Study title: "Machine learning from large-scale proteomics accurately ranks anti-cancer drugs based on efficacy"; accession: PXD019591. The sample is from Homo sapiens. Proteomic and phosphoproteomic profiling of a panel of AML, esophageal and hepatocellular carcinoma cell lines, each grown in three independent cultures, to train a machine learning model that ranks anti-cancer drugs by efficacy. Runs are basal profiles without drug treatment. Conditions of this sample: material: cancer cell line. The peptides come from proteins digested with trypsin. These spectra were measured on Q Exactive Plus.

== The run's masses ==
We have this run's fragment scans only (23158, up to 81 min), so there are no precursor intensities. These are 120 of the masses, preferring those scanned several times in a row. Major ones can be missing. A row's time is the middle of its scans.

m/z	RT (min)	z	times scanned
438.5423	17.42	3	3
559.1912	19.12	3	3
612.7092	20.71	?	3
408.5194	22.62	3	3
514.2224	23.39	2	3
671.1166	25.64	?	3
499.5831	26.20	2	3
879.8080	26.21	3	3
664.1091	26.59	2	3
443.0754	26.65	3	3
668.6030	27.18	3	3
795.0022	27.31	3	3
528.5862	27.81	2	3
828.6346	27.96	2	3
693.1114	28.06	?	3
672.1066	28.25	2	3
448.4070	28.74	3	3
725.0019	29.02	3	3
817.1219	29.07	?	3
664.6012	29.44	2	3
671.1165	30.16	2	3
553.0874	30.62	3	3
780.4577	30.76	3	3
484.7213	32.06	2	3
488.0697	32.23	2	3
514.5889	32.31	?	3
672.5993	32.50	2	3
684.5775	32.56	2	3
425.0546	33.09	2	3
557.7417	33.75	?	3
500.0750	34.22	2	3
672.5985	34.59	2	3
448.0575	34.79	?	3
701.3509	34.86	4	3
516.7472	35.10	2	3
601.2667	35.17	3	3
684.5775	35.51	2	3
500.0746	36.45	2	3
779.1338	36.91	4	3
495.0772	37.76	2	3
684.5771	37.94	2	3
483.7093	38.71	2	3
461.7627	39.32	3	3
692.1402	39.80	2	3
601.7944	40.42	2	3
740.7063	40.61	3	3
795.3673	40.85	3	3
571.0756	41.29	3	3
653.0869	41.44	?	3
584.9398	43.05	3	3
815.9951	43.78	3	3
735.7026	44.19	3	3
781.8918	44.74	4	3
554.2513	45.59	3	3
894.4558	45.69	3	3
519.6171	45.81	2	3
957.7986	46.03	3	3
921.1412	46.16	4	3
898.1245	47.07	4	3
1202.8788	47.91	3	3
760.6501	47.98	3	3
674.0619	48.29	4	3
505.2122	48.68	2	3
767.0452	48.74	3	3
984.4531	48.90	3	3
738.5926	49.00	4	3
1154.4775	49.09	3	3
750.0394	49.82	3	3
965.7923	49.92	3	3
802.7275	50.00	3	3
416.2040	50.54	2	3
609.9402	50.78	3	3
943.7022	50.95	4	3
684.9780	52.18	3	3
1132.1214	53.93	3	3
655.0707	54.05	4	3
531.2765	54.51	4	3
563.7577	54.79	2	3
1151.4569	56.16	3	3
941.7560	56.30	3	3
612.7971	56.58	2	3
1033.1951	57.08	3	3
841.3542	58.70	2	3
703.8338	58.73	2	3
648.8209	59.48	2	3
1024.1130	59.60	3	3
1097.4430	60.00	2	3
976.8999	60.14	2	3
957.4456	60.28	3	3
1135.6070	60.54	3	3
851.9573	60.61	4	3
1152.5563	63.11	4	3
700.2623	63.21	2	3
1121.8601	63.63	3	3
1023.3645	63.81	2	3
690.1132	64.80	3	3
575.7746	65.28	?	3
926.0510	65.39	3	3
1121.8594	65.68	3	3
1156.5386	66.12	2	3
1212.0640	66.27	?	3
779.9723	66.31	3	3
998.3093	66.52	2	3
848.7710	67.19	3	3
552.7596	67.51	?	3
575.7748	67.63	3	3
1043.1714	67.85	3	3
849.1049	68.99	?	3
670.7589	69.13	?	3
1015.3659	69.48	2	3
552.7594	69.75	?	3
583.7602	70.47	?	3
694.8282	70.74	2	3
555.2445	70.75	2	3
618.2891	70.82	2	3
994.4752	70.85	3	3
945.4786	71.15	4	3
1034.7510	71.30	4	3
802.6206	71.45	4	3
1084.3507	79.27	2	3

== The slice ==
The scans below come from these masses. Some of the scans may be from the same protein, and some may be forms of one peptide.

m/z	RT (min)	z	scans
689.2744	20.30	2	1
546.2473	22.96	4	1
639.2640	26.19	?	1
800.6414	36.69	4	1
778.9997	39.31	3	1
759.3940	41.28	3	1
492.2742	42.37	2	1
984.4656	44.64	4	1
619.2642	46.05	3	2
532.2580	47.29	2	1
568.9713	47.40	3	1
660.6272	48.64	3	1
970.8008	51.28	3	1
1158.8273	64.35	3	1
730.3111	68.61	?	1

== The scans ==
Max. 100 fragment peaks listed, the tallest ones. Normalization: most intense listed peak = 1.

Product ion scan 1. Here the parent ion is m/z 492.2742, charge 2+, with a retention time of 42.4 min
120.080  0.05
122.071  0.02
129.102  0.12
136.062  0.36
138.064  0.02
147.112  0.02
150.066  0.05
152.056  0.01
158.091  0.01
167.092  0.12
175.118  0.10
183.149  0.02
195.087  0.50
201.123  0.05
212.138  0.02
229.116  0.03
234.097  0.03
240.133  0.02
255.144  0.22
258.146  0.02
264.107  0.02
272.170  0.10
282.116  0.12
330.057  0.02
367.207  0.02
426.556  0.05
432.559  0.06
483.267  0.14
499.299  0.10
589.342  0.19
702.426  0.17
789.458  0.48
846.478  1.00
Peptide: HGSLGFLPR [high]
Protein: Large ribosomal subunit protein uL3 (RPL3, P39023)
Ion assignments: imm. F (120.080), y1-NH3 (158.091), a2 (167.092), y1 (175.118), b2 (195.087), SL internal (201.123), GSL-H2O internal (240.133), y2-NH3 (255.144), GSL internal (258.146), b3-H2O (264.107), y2 (272.170), b3 (282.116), precursor-H2O++ (483.267), y5 (589.342), y6 (702.426), y7 (789.458), y8 (846.478)

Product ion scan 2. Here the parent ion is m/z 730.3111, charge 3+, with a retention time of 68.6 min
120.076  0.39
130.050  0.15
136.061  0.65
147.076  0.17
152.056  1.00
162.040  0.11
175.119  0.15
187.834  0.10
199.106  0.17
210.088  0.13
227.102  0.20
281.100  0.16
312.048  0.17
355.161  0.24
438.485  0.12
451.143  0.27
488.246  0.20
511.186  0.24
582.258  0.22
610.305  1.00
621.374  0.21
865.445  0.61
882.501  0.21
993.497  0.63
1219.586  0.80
Peptide: (ac)-AMSS(ph)GGSGGGVPEQEDSVLFR [very low]; alternatively (ac)-AMSSGGS(ph)GGGVPEQEDSVLFR [very low]; alternatively (ac)-AMS(ph)SGGSGGGVPEQEDSVLFR [very low]
Protein: Survival motor neuron protein (SMN1, Q16637)
Ion assignments (top candidate): y1 (175.119), PE-CO internal (199.106), PE internal (227.102), PEQ internal (355.161), y8-H2O++ (488.246), y10++ (610.305), y5 (621.374), y7 (865.445), y8 (993.497), y10 (1219.586)

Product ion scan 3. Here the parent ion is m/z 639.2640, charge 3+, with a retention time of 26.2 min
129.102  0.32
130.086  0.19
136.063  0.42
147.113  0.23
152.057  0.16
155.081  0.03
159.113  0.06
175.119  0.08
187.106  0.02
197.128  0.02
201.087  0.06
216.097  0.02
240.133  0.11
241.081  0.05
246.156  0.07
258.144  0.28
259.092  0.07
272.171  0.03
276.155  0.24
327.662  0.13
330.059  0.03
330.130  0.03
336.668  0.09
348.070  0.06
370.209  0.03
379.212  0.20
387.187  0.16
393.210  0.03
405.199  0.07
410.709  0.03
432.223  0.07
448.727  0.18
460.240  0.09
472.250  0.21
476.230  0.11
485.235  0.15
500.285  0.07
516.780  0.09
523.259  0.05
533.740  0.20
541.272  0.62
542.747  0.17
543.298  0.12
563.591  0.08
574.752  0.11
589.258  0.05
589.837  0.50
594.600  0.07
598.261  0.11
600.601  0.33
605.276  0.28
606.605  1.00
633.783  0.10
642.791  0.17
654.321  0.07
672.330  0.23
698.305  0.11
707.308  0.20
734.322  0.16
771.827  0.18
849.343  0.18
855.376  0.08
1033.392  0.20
Peptide: EREKEIS(ph)DDEAEEEK [high]
Protein: Heat shock protein HSP 90-beta (HSP90AB1, P08238)
Ion assignments: y1-H2O (129.102), y1-NH3 (130.086), y1 (147.113), EA internal (201.087), EE-H2O internal (241.081), y2-H2O (258.144), EE internal (259.092), y2 (276.155), b5-H2O++ (327.662), EAE internal (330.130), b5++ (336.668), y3-H2O (387.187), b6++ (393.210), y3 (405.199), b8-H3PO4++ (485.235), b9-H3PO4++ (542.747), y5 (605.276), precursor-H3PO4+++ (606.605), b11-H3PO4++ (642.791), b5-H2O (654.321), b5 (672.330), b12-H3PO4++ (707.308), y6 (734.322), b13-H3PO4++ (771.827), y7 (849.343), y9-H3PO4 (1033.392)

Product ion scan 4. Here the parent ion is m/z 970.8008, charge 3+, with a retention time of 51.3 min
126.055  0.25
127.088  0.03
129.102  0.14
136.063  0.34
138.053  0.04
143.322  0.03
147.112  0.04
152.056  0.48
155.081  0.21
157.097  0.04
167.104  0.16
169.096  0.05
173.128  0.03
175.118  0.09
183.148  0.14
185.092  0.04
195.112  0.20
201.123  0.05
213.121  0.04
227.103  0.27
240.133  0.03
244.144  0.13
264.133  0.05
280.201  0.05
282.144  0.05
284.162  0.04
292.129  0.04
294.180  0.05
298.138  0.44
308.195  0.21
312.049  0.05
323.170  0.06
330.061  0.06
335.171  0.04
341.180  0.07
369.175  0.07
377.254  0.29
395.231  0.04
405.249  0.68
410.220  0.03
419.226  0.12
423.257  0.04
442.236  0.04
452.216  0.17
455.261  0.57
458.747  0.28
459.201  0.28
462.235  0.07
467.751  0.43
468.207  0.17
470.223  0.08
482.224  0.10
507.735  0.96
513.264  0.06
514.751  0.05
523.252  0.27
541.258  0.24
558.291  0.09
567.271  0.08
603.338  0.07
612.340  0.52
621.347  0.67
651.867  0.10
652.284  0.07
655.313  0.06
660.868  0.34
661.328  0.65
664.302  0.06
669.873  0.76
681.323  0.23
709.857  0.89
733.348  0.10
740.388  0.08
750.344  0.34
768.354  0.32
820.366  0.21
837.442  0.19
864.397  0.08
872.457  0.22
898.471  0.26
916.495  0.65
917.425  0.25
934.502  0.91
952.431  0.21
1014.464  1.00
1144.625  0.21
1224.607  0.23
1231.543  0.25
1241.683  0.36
Peptide: ATAPEAPS(ph)PPSADVNSPPPLPPPTSPGGPK [low]; alternatively ATAPEAPSPPSADVNS(ph)PPPLPPPTSPGGPK [very low]; alternatively ATAPEAPSPPS(ph)ADVNSPPPLPPPTSPGGPK [very low]; alternatively ATAPEAPSPPSADVNSPPPLPPPTS(ph)PGGPK [very low]
Protein: Zinc finger protein ZFPM1 (ZFPM1, Q8IX07)
Ion assignments (top candidate): y1-H2O (129.102), y1 (147.112), b2-H2O (155.081), PPS-H2O internal (264.133), PPS internal (282.144), y3-NH3 (284.162), APE internal (298.138), PPL internal (308.195), b4-H2O (323.170), b4 (341.180), APEA internal (369.175), PPPL internal (405.249), y9-H2O++ (410.220), y9++ (419.226), b5-H2O (452.216), y5 (455.261), y10-H2O++ (458.747), y10++ (467.751), PPSAD internal (468.207), b5 (470.223), a6 (513.264), b6-H2O (523.252), b6 (541.258), PPSADV internal (567.271), y13-H2O++ (612.340), y13++ (621.347), y14-H2O++ (660.868), y14++ (669.873), y8 (740.388), y9 (837.442), y10-H2O (916.495), y10 (934.502), y12 (1144.625), y13 (1241.683)

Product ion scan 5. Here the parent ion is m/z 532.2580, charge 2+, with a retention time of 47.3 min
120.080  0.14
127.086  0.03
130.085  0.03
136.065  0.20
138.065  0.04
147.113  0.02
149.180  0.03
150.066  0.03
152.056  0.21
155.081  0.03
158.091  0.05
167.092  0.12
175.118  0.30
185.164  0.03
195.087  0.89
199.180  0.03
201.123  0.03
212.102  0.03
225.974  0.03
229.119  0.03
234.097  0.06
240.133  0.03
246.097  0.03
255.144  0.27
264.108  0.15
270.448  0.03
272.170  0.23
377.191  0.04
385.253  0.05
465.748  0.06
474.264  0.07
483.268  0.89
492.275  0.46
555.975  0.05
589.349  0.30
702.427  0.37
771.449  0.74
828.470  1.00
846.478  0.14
Against scan 1, this peptide measures about 79.97 Da heavier. Shared peaks include that scan's b2, y1, y2, y5 and y6.
Peptide: HGS(ph)LGFLPR [high]
Protein: Large ribosomal subunit protein uL3 (RPL3, P39023)
Ion assignments: imm. F (120.080), y1-NH3 (158.091), a2 (167.092), y1 (175.118), b2 (195.087), y2-NH3 (255.144), b3-H3PO4 (264.108), y2 (272.170), b4-H3PO4 (377.191), y3 (385.253), precursor-H3PO4++ (483.268), y5 (589.349), y6 (702.427), y7-H3PO4 (771.449), y8-H3PO4 (828.470)

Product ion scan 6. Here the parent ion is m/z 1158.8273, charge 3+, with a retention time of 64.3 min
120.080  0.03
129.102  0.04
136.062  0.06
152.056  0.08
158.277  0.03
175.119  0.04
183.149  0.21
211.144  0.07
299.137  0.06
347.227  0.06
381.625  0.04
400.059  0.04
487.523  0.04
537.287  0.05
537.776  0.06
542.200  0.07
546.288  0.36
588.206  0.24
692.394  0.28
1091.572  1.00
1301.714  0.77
Peptide: no peptide assigned

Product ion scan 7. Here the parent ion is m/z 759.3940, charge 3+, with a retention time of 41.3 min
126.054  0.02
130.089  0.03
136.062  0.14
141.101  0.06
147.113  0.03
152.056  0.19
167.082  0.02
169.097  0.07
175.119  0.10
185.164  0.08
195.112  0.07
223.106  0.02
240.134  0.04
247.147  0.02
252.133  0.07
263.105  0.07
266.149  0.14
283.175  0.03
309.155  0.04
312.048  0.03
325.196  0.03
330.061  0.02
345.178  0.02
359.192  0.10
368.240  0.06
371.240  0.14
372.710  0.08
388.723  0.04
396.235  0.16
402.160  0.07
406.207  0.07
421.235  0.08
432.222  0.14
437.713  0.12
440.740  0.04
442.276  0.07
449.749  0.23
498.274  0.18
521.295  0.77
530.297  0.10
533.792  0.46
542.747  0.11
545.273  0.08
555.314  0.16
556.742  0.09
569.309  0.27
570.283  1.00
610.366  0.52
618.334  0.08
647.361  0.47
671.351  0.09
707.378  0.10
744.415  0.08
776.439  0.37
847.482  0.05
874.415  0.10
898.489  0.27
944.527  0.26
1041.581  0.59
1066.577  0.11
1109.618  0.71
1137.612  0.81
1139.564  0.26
Peptide: RPAAPPGPPGPAAPPAPS(ph)PAAPVR [high]
Protein: Zinc finger protein ZFPM1 (ZFPM1, Q8IX07)
Ion assignments: PA-CO internal (141.101), PA internal (169.097), y1 (175.119), PP internal (195.112), PAA internal (240.134), b5++ (247.147), PPG internal (252.133), APP internal (266.149), GPPG internal (309.155), b3 (325.196), a4 (368.240), y3 (371.240), b8++ (372.710), y8-H3PO4++ (388.723), b4 (396.235), PGPPG internal (406.207), b9++ (421.235), y8++ (437.713), b10-H2O++ (440.740), y4 (442.276), b10++ (449.749), b11++ (498.274), y11-H3PO4++ (521.295), b12++ (533.792), b13++ (569.309), y11++ (570.283), y6 (610.366), b7 (647.361), b8 (744.415), y8-H3PO4 (776.439), y9-H3PO4 (847.482), y8 (874.415), b10 (898.489), y10-H3PO4 (944.527), y11-H3PO4 (1041.581), b12 (1066.577), a13 (1109.618), b13 (1137.612), y11 (1139.564)

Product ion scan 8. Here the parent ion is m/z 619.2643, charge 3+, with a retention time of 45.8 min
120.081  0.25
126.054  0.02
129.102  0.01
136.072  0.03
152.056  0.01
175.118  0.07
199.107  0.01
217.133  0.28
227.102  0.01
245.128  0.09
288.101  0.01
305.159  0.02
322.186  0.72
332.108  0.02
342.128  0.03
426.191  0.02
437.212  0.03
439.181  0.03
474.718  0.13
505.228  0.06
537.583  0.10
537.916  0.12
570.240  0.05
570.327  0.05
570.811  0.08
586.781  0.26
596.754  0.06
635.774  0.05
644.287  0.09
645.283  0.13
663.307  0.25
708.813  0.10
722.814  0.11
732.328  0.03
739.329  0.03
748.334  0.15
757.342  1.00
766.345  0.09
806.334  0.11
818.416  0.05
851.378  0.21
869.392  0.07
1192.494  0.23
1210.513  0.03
Peptide: FPPEDFRHS(ph)PEDFR [high]
Protein: RNA-binding protein 12B (RBM12B, Q8IXT5)
Ion assignments: imm. F (120.081), y1 (175.118), PE-CO internal (199.107), a2 (217.133), PE internal (227.102), b2 (245.128), y2-NH3 (305.159), y2 (322.186), PED internal (342.128), y3 (437.212), PPED internal (439.181), b8-NH3++ (505.228), y13+++ (570.240), y9-H3PO4++ (586.781), y9++ (635.774), y5 (663.307), y11-H3PO4++ (708.813), y6-H3PO4 (732.328), y12-H3PO4++ (757.342), y12++ (806.334), y7-H3PO4 (869.392)

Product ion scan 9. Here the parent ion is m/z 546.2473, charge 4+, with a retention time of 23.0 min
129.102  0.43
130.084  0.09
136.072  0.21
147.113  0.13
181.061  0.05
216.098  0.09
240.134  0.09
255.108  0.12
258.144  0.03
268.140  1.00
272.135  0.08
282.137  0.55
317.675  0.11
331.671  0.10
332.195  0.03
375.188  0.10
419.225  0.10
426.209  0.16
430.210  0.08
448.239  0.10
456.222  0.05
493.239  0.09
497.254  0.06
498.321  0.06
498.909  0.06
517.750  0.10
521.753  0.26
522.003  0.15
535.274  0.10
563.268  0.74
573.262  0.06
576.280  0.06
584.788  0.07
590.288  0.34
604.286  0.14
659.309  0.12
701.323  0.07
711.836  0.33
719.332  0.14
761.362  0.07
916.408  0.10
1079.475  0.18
Peptide: DRPGHVSQKYS(ph)QEGNSGQK [high]
Protein: RNA-binding protein 12B (RBM12B, Q8IXT5)
Ion assignments: y1-H2O (129.102), y1-NH3 (130.084), y1 (147.113), SQ internal (216.098), b2-NH3 (255.108), y2-NH3 (258.144), b2 (272.135), b5++ (282.137), b6++ (331.671), y3 (332.195), b7++ (375.188), y4 (419.225), b4 (426.209), b8-H2O++ (430.210), RPGH internal (448.239), precursor-H3PO4++++ (521.753), precursor-H3PO4++++ isotope (522.003), a5 (535.274), b5 (563.268), y6-NH3 (573.262), b10-NH3++ (576.280), y6 (590.288), y11-H3PO4++ (604.286), y7-H2O (701.323), y13-H3PO4++ (711.836), y7 (719.332), y14-H3PO4++ (761.362), y9-H3PO4 (916.408), y10-H3PO4 (1079.475)

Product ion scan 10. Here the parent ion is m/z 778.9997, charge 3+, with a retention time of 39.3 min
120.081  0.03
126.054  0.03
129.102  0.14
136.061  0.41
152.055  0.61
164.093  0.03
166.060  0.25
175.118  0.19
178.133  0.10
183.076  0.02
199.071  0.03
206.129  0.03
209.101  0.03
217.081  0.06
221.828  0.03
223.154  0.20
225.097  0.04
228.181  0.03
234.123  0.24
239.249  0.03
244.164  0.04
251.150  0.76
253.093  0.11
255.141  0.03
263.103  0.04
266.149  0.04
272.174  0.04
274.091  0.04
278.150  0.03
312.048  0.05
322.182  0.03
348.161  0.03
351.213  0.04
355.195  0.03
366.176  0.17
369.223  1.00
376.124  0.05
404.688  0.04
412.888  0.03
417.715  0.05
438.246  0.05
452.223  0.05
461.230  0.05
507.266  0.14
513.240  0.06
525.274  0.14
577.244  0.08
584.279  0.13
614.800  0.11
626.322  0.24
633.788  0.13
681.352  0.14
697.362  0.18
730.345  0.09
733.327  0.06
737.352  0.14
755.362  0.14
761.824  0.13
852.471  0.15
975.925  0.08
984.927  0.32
Peptide: LHDFLAHSSEESEETSS(ph)PPR [fairly high]
Protein: Transcriptional regulator ATRX (ATRX, P46100)
Ion assignments: imm. F (120.081), y1 (175.118), SE-H2O internal (199.071), AH internal (209.101), SE internal (217.081), a2 (223.154), HS internal (225.097), b2 (251.150), HD internal (253.093), y2-NH3 (255.141), DF internal (263.103), y2 (272.174), b3-H2O (348.161), y3-H2O (351.213), b3 (366.176), y3 (369.223), b7++ (417.715), y4-H3PO4 (438.246), b8-H2O++ (452.223), b8++ (461.230), b4 (513.240), y5-H3PO4 (525.274), b5 (626.322), b11++ (633.788), b6 (697.362), y7-H3PO4 (755.362)

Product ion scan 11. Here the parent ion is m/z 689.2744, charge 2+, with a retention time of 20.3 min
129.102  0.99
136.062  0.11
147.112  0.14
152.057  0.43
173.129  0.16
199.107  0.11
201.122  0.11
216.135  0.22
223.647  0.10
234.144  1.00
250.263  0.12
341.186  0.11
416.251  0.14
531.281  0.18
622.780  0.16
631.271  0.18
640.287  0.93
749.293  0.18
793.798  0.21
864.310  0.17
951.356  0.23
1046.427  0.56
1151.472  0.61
Peptide: KSLSDSES(ph)DDSK [low]; alternatively KSLSDS(ph)ESDDSK [low]
Protein: Chromobox protein homolog 3 (CBX3, Q13185)
Ion assignments (top candidate): y1-H2O (129.102), y1 (147.112), SL-CO internal (173.129), b2-NH3 (199.107), SL internal (201.122), b2 (216.135), y2 (234.144), b4 (416.251), b5 (531.281), precursor-H3PO4++ (640.287), y7-H3PO4 (749.293), y8-H3PO4 (864.310), y9-H3PO4 (951.356), b10-H3PO4 (1046.427), y11-H3PO4 (1151.472)

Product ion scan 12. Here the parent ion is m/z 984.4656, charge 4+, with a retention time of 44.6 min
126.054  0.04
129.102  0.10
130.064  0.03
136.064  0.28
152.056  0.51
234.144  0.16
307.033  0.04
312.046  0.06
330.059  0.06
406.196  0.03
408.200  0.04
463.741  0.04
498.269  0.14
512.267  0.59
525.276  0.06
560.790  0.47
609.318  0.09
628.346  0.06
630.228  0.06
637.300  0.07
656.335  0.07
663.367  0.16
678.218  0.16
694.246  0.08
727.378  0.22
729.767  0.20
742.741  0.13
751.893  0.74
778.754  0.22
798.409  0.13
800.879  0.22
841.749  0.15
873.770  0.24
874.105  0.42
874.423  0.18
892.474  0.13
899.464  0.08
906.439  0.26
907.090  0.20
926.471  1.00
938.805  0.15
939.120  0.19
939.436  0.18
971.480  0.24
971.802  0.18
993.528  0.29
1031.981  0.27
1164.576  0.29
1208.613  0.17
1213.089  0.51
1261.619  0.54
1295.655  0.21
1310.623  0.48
Peptide: LYELHAAGAPPPPPPGHAPAPES(ph)PRPGSGSGS(ph)GPGLAPAR [very low]; alternatively LYELHAAGAPPPPPPGHAPAPES(ph)PRPGSGS(ph)GSGPGLAPAR [very low]; alternatively LYELHAAGAPPPPPPGHAPAPES(ph)PRPGS(ph)GSGSGPGLAPAR [very low]
Protein: Zinc finger protein ZFPM1 (ZFPM1, Q8IX07), if the peptide is right
Ion assignments (top candidate): b3 (406.196), b9++ (463.741), b10++ (512.267), b11++ (560.790), b12++ (609.318), a5 (628.346), b5 (656.335), b6 (727.378), y17-H3PO4++ (751.893), b7 (798.409), y17++ (800.879), b9 (926.471), y28-H3PO4++ (1310.623)

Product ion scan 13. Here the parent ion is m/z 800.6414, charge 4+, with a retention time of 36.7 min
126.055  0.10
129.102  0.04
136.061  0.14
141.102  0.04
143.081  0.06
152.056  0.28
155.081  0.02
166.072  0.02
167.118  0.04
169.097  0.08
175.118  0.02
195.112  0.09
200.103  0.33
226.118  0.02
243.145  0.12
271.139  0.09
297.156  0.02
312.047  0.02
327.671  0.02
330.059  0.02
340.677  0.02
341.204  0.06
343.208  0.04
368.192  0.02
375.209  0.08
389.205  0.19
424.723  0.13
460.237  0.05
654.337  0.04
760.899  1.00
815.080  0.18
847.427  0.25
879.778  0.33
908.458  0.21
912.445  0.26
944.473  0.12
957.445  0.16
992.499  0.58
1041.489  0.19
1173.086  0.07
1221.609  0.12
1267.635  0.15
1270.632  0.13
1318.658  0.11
Peptide: AAGAPPPPPPGHAPAPES(ph)PRPGSGSGSGPGLAPAR [fairly high]
Protein: Zinc finger protein ZFPM1 (ZFPM1, Q8IX07)
Ion assignments: AP-CO internal (141.102), b2 (143.081), PG internal (155.081), PP-CO internal (167.118), AP internal (169.097), y1 (175.118), PP internal (195.112), b3 (200.103), GAP internal (226.118), a4 (243.145), b4 (271.139), AGAP internal (297.156), y7++ (341.204), y3 (343.208), b5 (368.192), y17++ (760.899), y20-H3PO4++ (908.458), y29+++ (912.445), y20++ (957.445), y22-H3PO4++ (992.499), y22++ (1041.489), y15 (1267.635), y28-H3PO4++ (1270.632)

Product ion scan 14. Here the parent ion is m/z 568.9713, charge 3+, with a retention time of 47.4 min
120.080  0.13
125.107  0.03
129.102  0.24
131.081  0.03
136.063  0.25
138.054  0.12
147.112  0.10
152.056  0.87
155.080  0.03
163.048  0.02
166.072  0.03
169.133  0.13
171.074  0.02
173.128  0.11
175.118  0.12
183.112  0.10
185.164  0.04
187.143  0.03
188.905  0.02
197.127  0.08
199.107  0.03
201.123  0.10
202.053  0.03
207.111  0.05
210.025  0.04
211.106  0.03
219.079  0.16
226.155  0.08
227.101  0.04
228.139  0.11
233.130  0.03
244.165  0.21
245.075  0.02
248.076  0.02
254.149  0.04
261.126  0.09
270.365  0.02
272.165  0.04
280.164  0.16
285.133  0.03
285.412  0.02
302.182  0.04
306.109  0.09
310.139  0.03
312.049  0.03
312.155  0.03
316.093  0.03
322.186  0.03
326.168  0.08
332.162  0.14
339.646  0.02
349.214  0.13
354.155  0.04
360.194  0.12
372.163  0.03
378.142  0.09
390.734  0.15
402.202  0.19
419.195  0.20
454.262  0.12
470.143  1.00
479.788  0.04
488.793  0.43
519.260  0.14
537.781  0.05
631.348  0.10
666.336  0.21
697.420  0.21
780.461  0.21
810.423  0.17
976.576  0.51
Peptide: LSAM(ox)LVPVT(ph)PEVKPK [high]
Protein: High mobility group nucleosome-binding domain-containing protein 5 (HMGN5, P82970)
Ion assignments: y1-H2O (129.102), y1 (147.112), a2 (173.128), b2-H2O (183.112), b2 (201.123), y2-H2O (226.155), y2 (244.165), b3-H2O (254.149), SAM(ox) internal (306.109), PEV internal (326.168), AM(ox)L internal (332.162), y6++ (349.214), M(ox)LV internal (360.194), PVT(ph) internal (378.142), y7-H3PO4++ (390.734), b4 (419.195), PEVK internal (454.262), y9-H3PO4++ (488.793), y9++ (537.781), b6 (631.348), y6 (697.420), y7-H3PO4 (780.461), y9-H3PO4 (976.576)

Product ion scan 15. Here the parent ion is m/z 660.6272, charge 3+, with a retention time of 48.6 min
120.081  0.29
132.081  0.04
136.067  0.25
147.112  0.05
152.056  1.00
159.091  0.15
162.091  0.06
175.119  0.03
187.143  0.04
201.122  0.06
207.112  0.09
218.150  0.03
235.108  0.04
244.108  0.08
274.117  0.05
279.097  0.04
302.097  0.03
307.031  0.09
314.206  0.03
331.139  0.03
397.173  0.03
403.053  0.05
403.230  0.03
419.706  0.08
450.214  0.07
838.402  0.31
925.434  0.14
Peptide: unidentified

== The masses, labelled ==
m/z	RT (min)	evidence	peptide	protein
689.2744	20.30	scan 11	KSLSDSES(ph)DDSK (site uncertain)	CBX3
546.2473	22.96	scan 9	DRPGHVSQKYS(ph)QEGNSGQK	RBM12B
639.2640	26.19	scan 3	EREKEIS(ph)DDEAEEEK	HSP90AB1
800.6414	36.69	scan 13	AAGAPPPPPPGHAPAPES(ph)PRPGSGSGSGPGLAPAR	ZFPM1
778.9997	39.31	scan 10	LHDFLAHSSEESEETSS(ph)PPR	ATRX
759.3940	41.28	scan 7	RPAAPPGPPGPAAPPAPS(ph)PAAPVR	ZFPM1
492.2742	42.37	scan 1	HGSLGFLPR	RPL3
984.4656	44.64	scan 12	LYELHAAGAPPPPPPGHAPAPES(ph)PRPGSGSGS(ph)GPGLAPAR (only a guess)	ZFPM1, if the peptide is right
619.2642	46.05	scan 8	FPPEDFRHS(ph)PEDFR	RBM12B
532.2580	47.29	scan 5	HGS(ph)LGFLPR	RPL3
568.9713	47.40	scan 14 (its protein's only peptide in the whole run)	LSAM(ox)LVPVT(ph)PEVKPK	HMGN5 (rests on one peptide)
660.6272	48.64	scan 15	not assigned	-
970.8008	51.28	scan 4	ATAPEAPS(ph)PPSADVNSPPPLPPPTSPGGPK (site uncertain)	ZFPM1
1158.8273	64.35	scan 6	not assigned	-
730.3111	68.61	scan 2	(ac)-AMSS(ph)GGSGGGVPEQEDSVLFR (site uncertain)	SMN1

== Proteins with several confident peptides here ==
- Scans 4, 7 and 13: 3 peptides of Zinc finger protein ZFPM1 (ZFPM1, Q8IX07). These scans cover residues 37-66, 716-739 and 751-785 of its 1006 residues. Scan 12 may belong here too.
- Scans 8 and 9: 2 peptides of RNA-binding protein 12B (RBM12B, Q8IXT5). These scans cover residues 381-399 and 567-580 of its 1001 residues.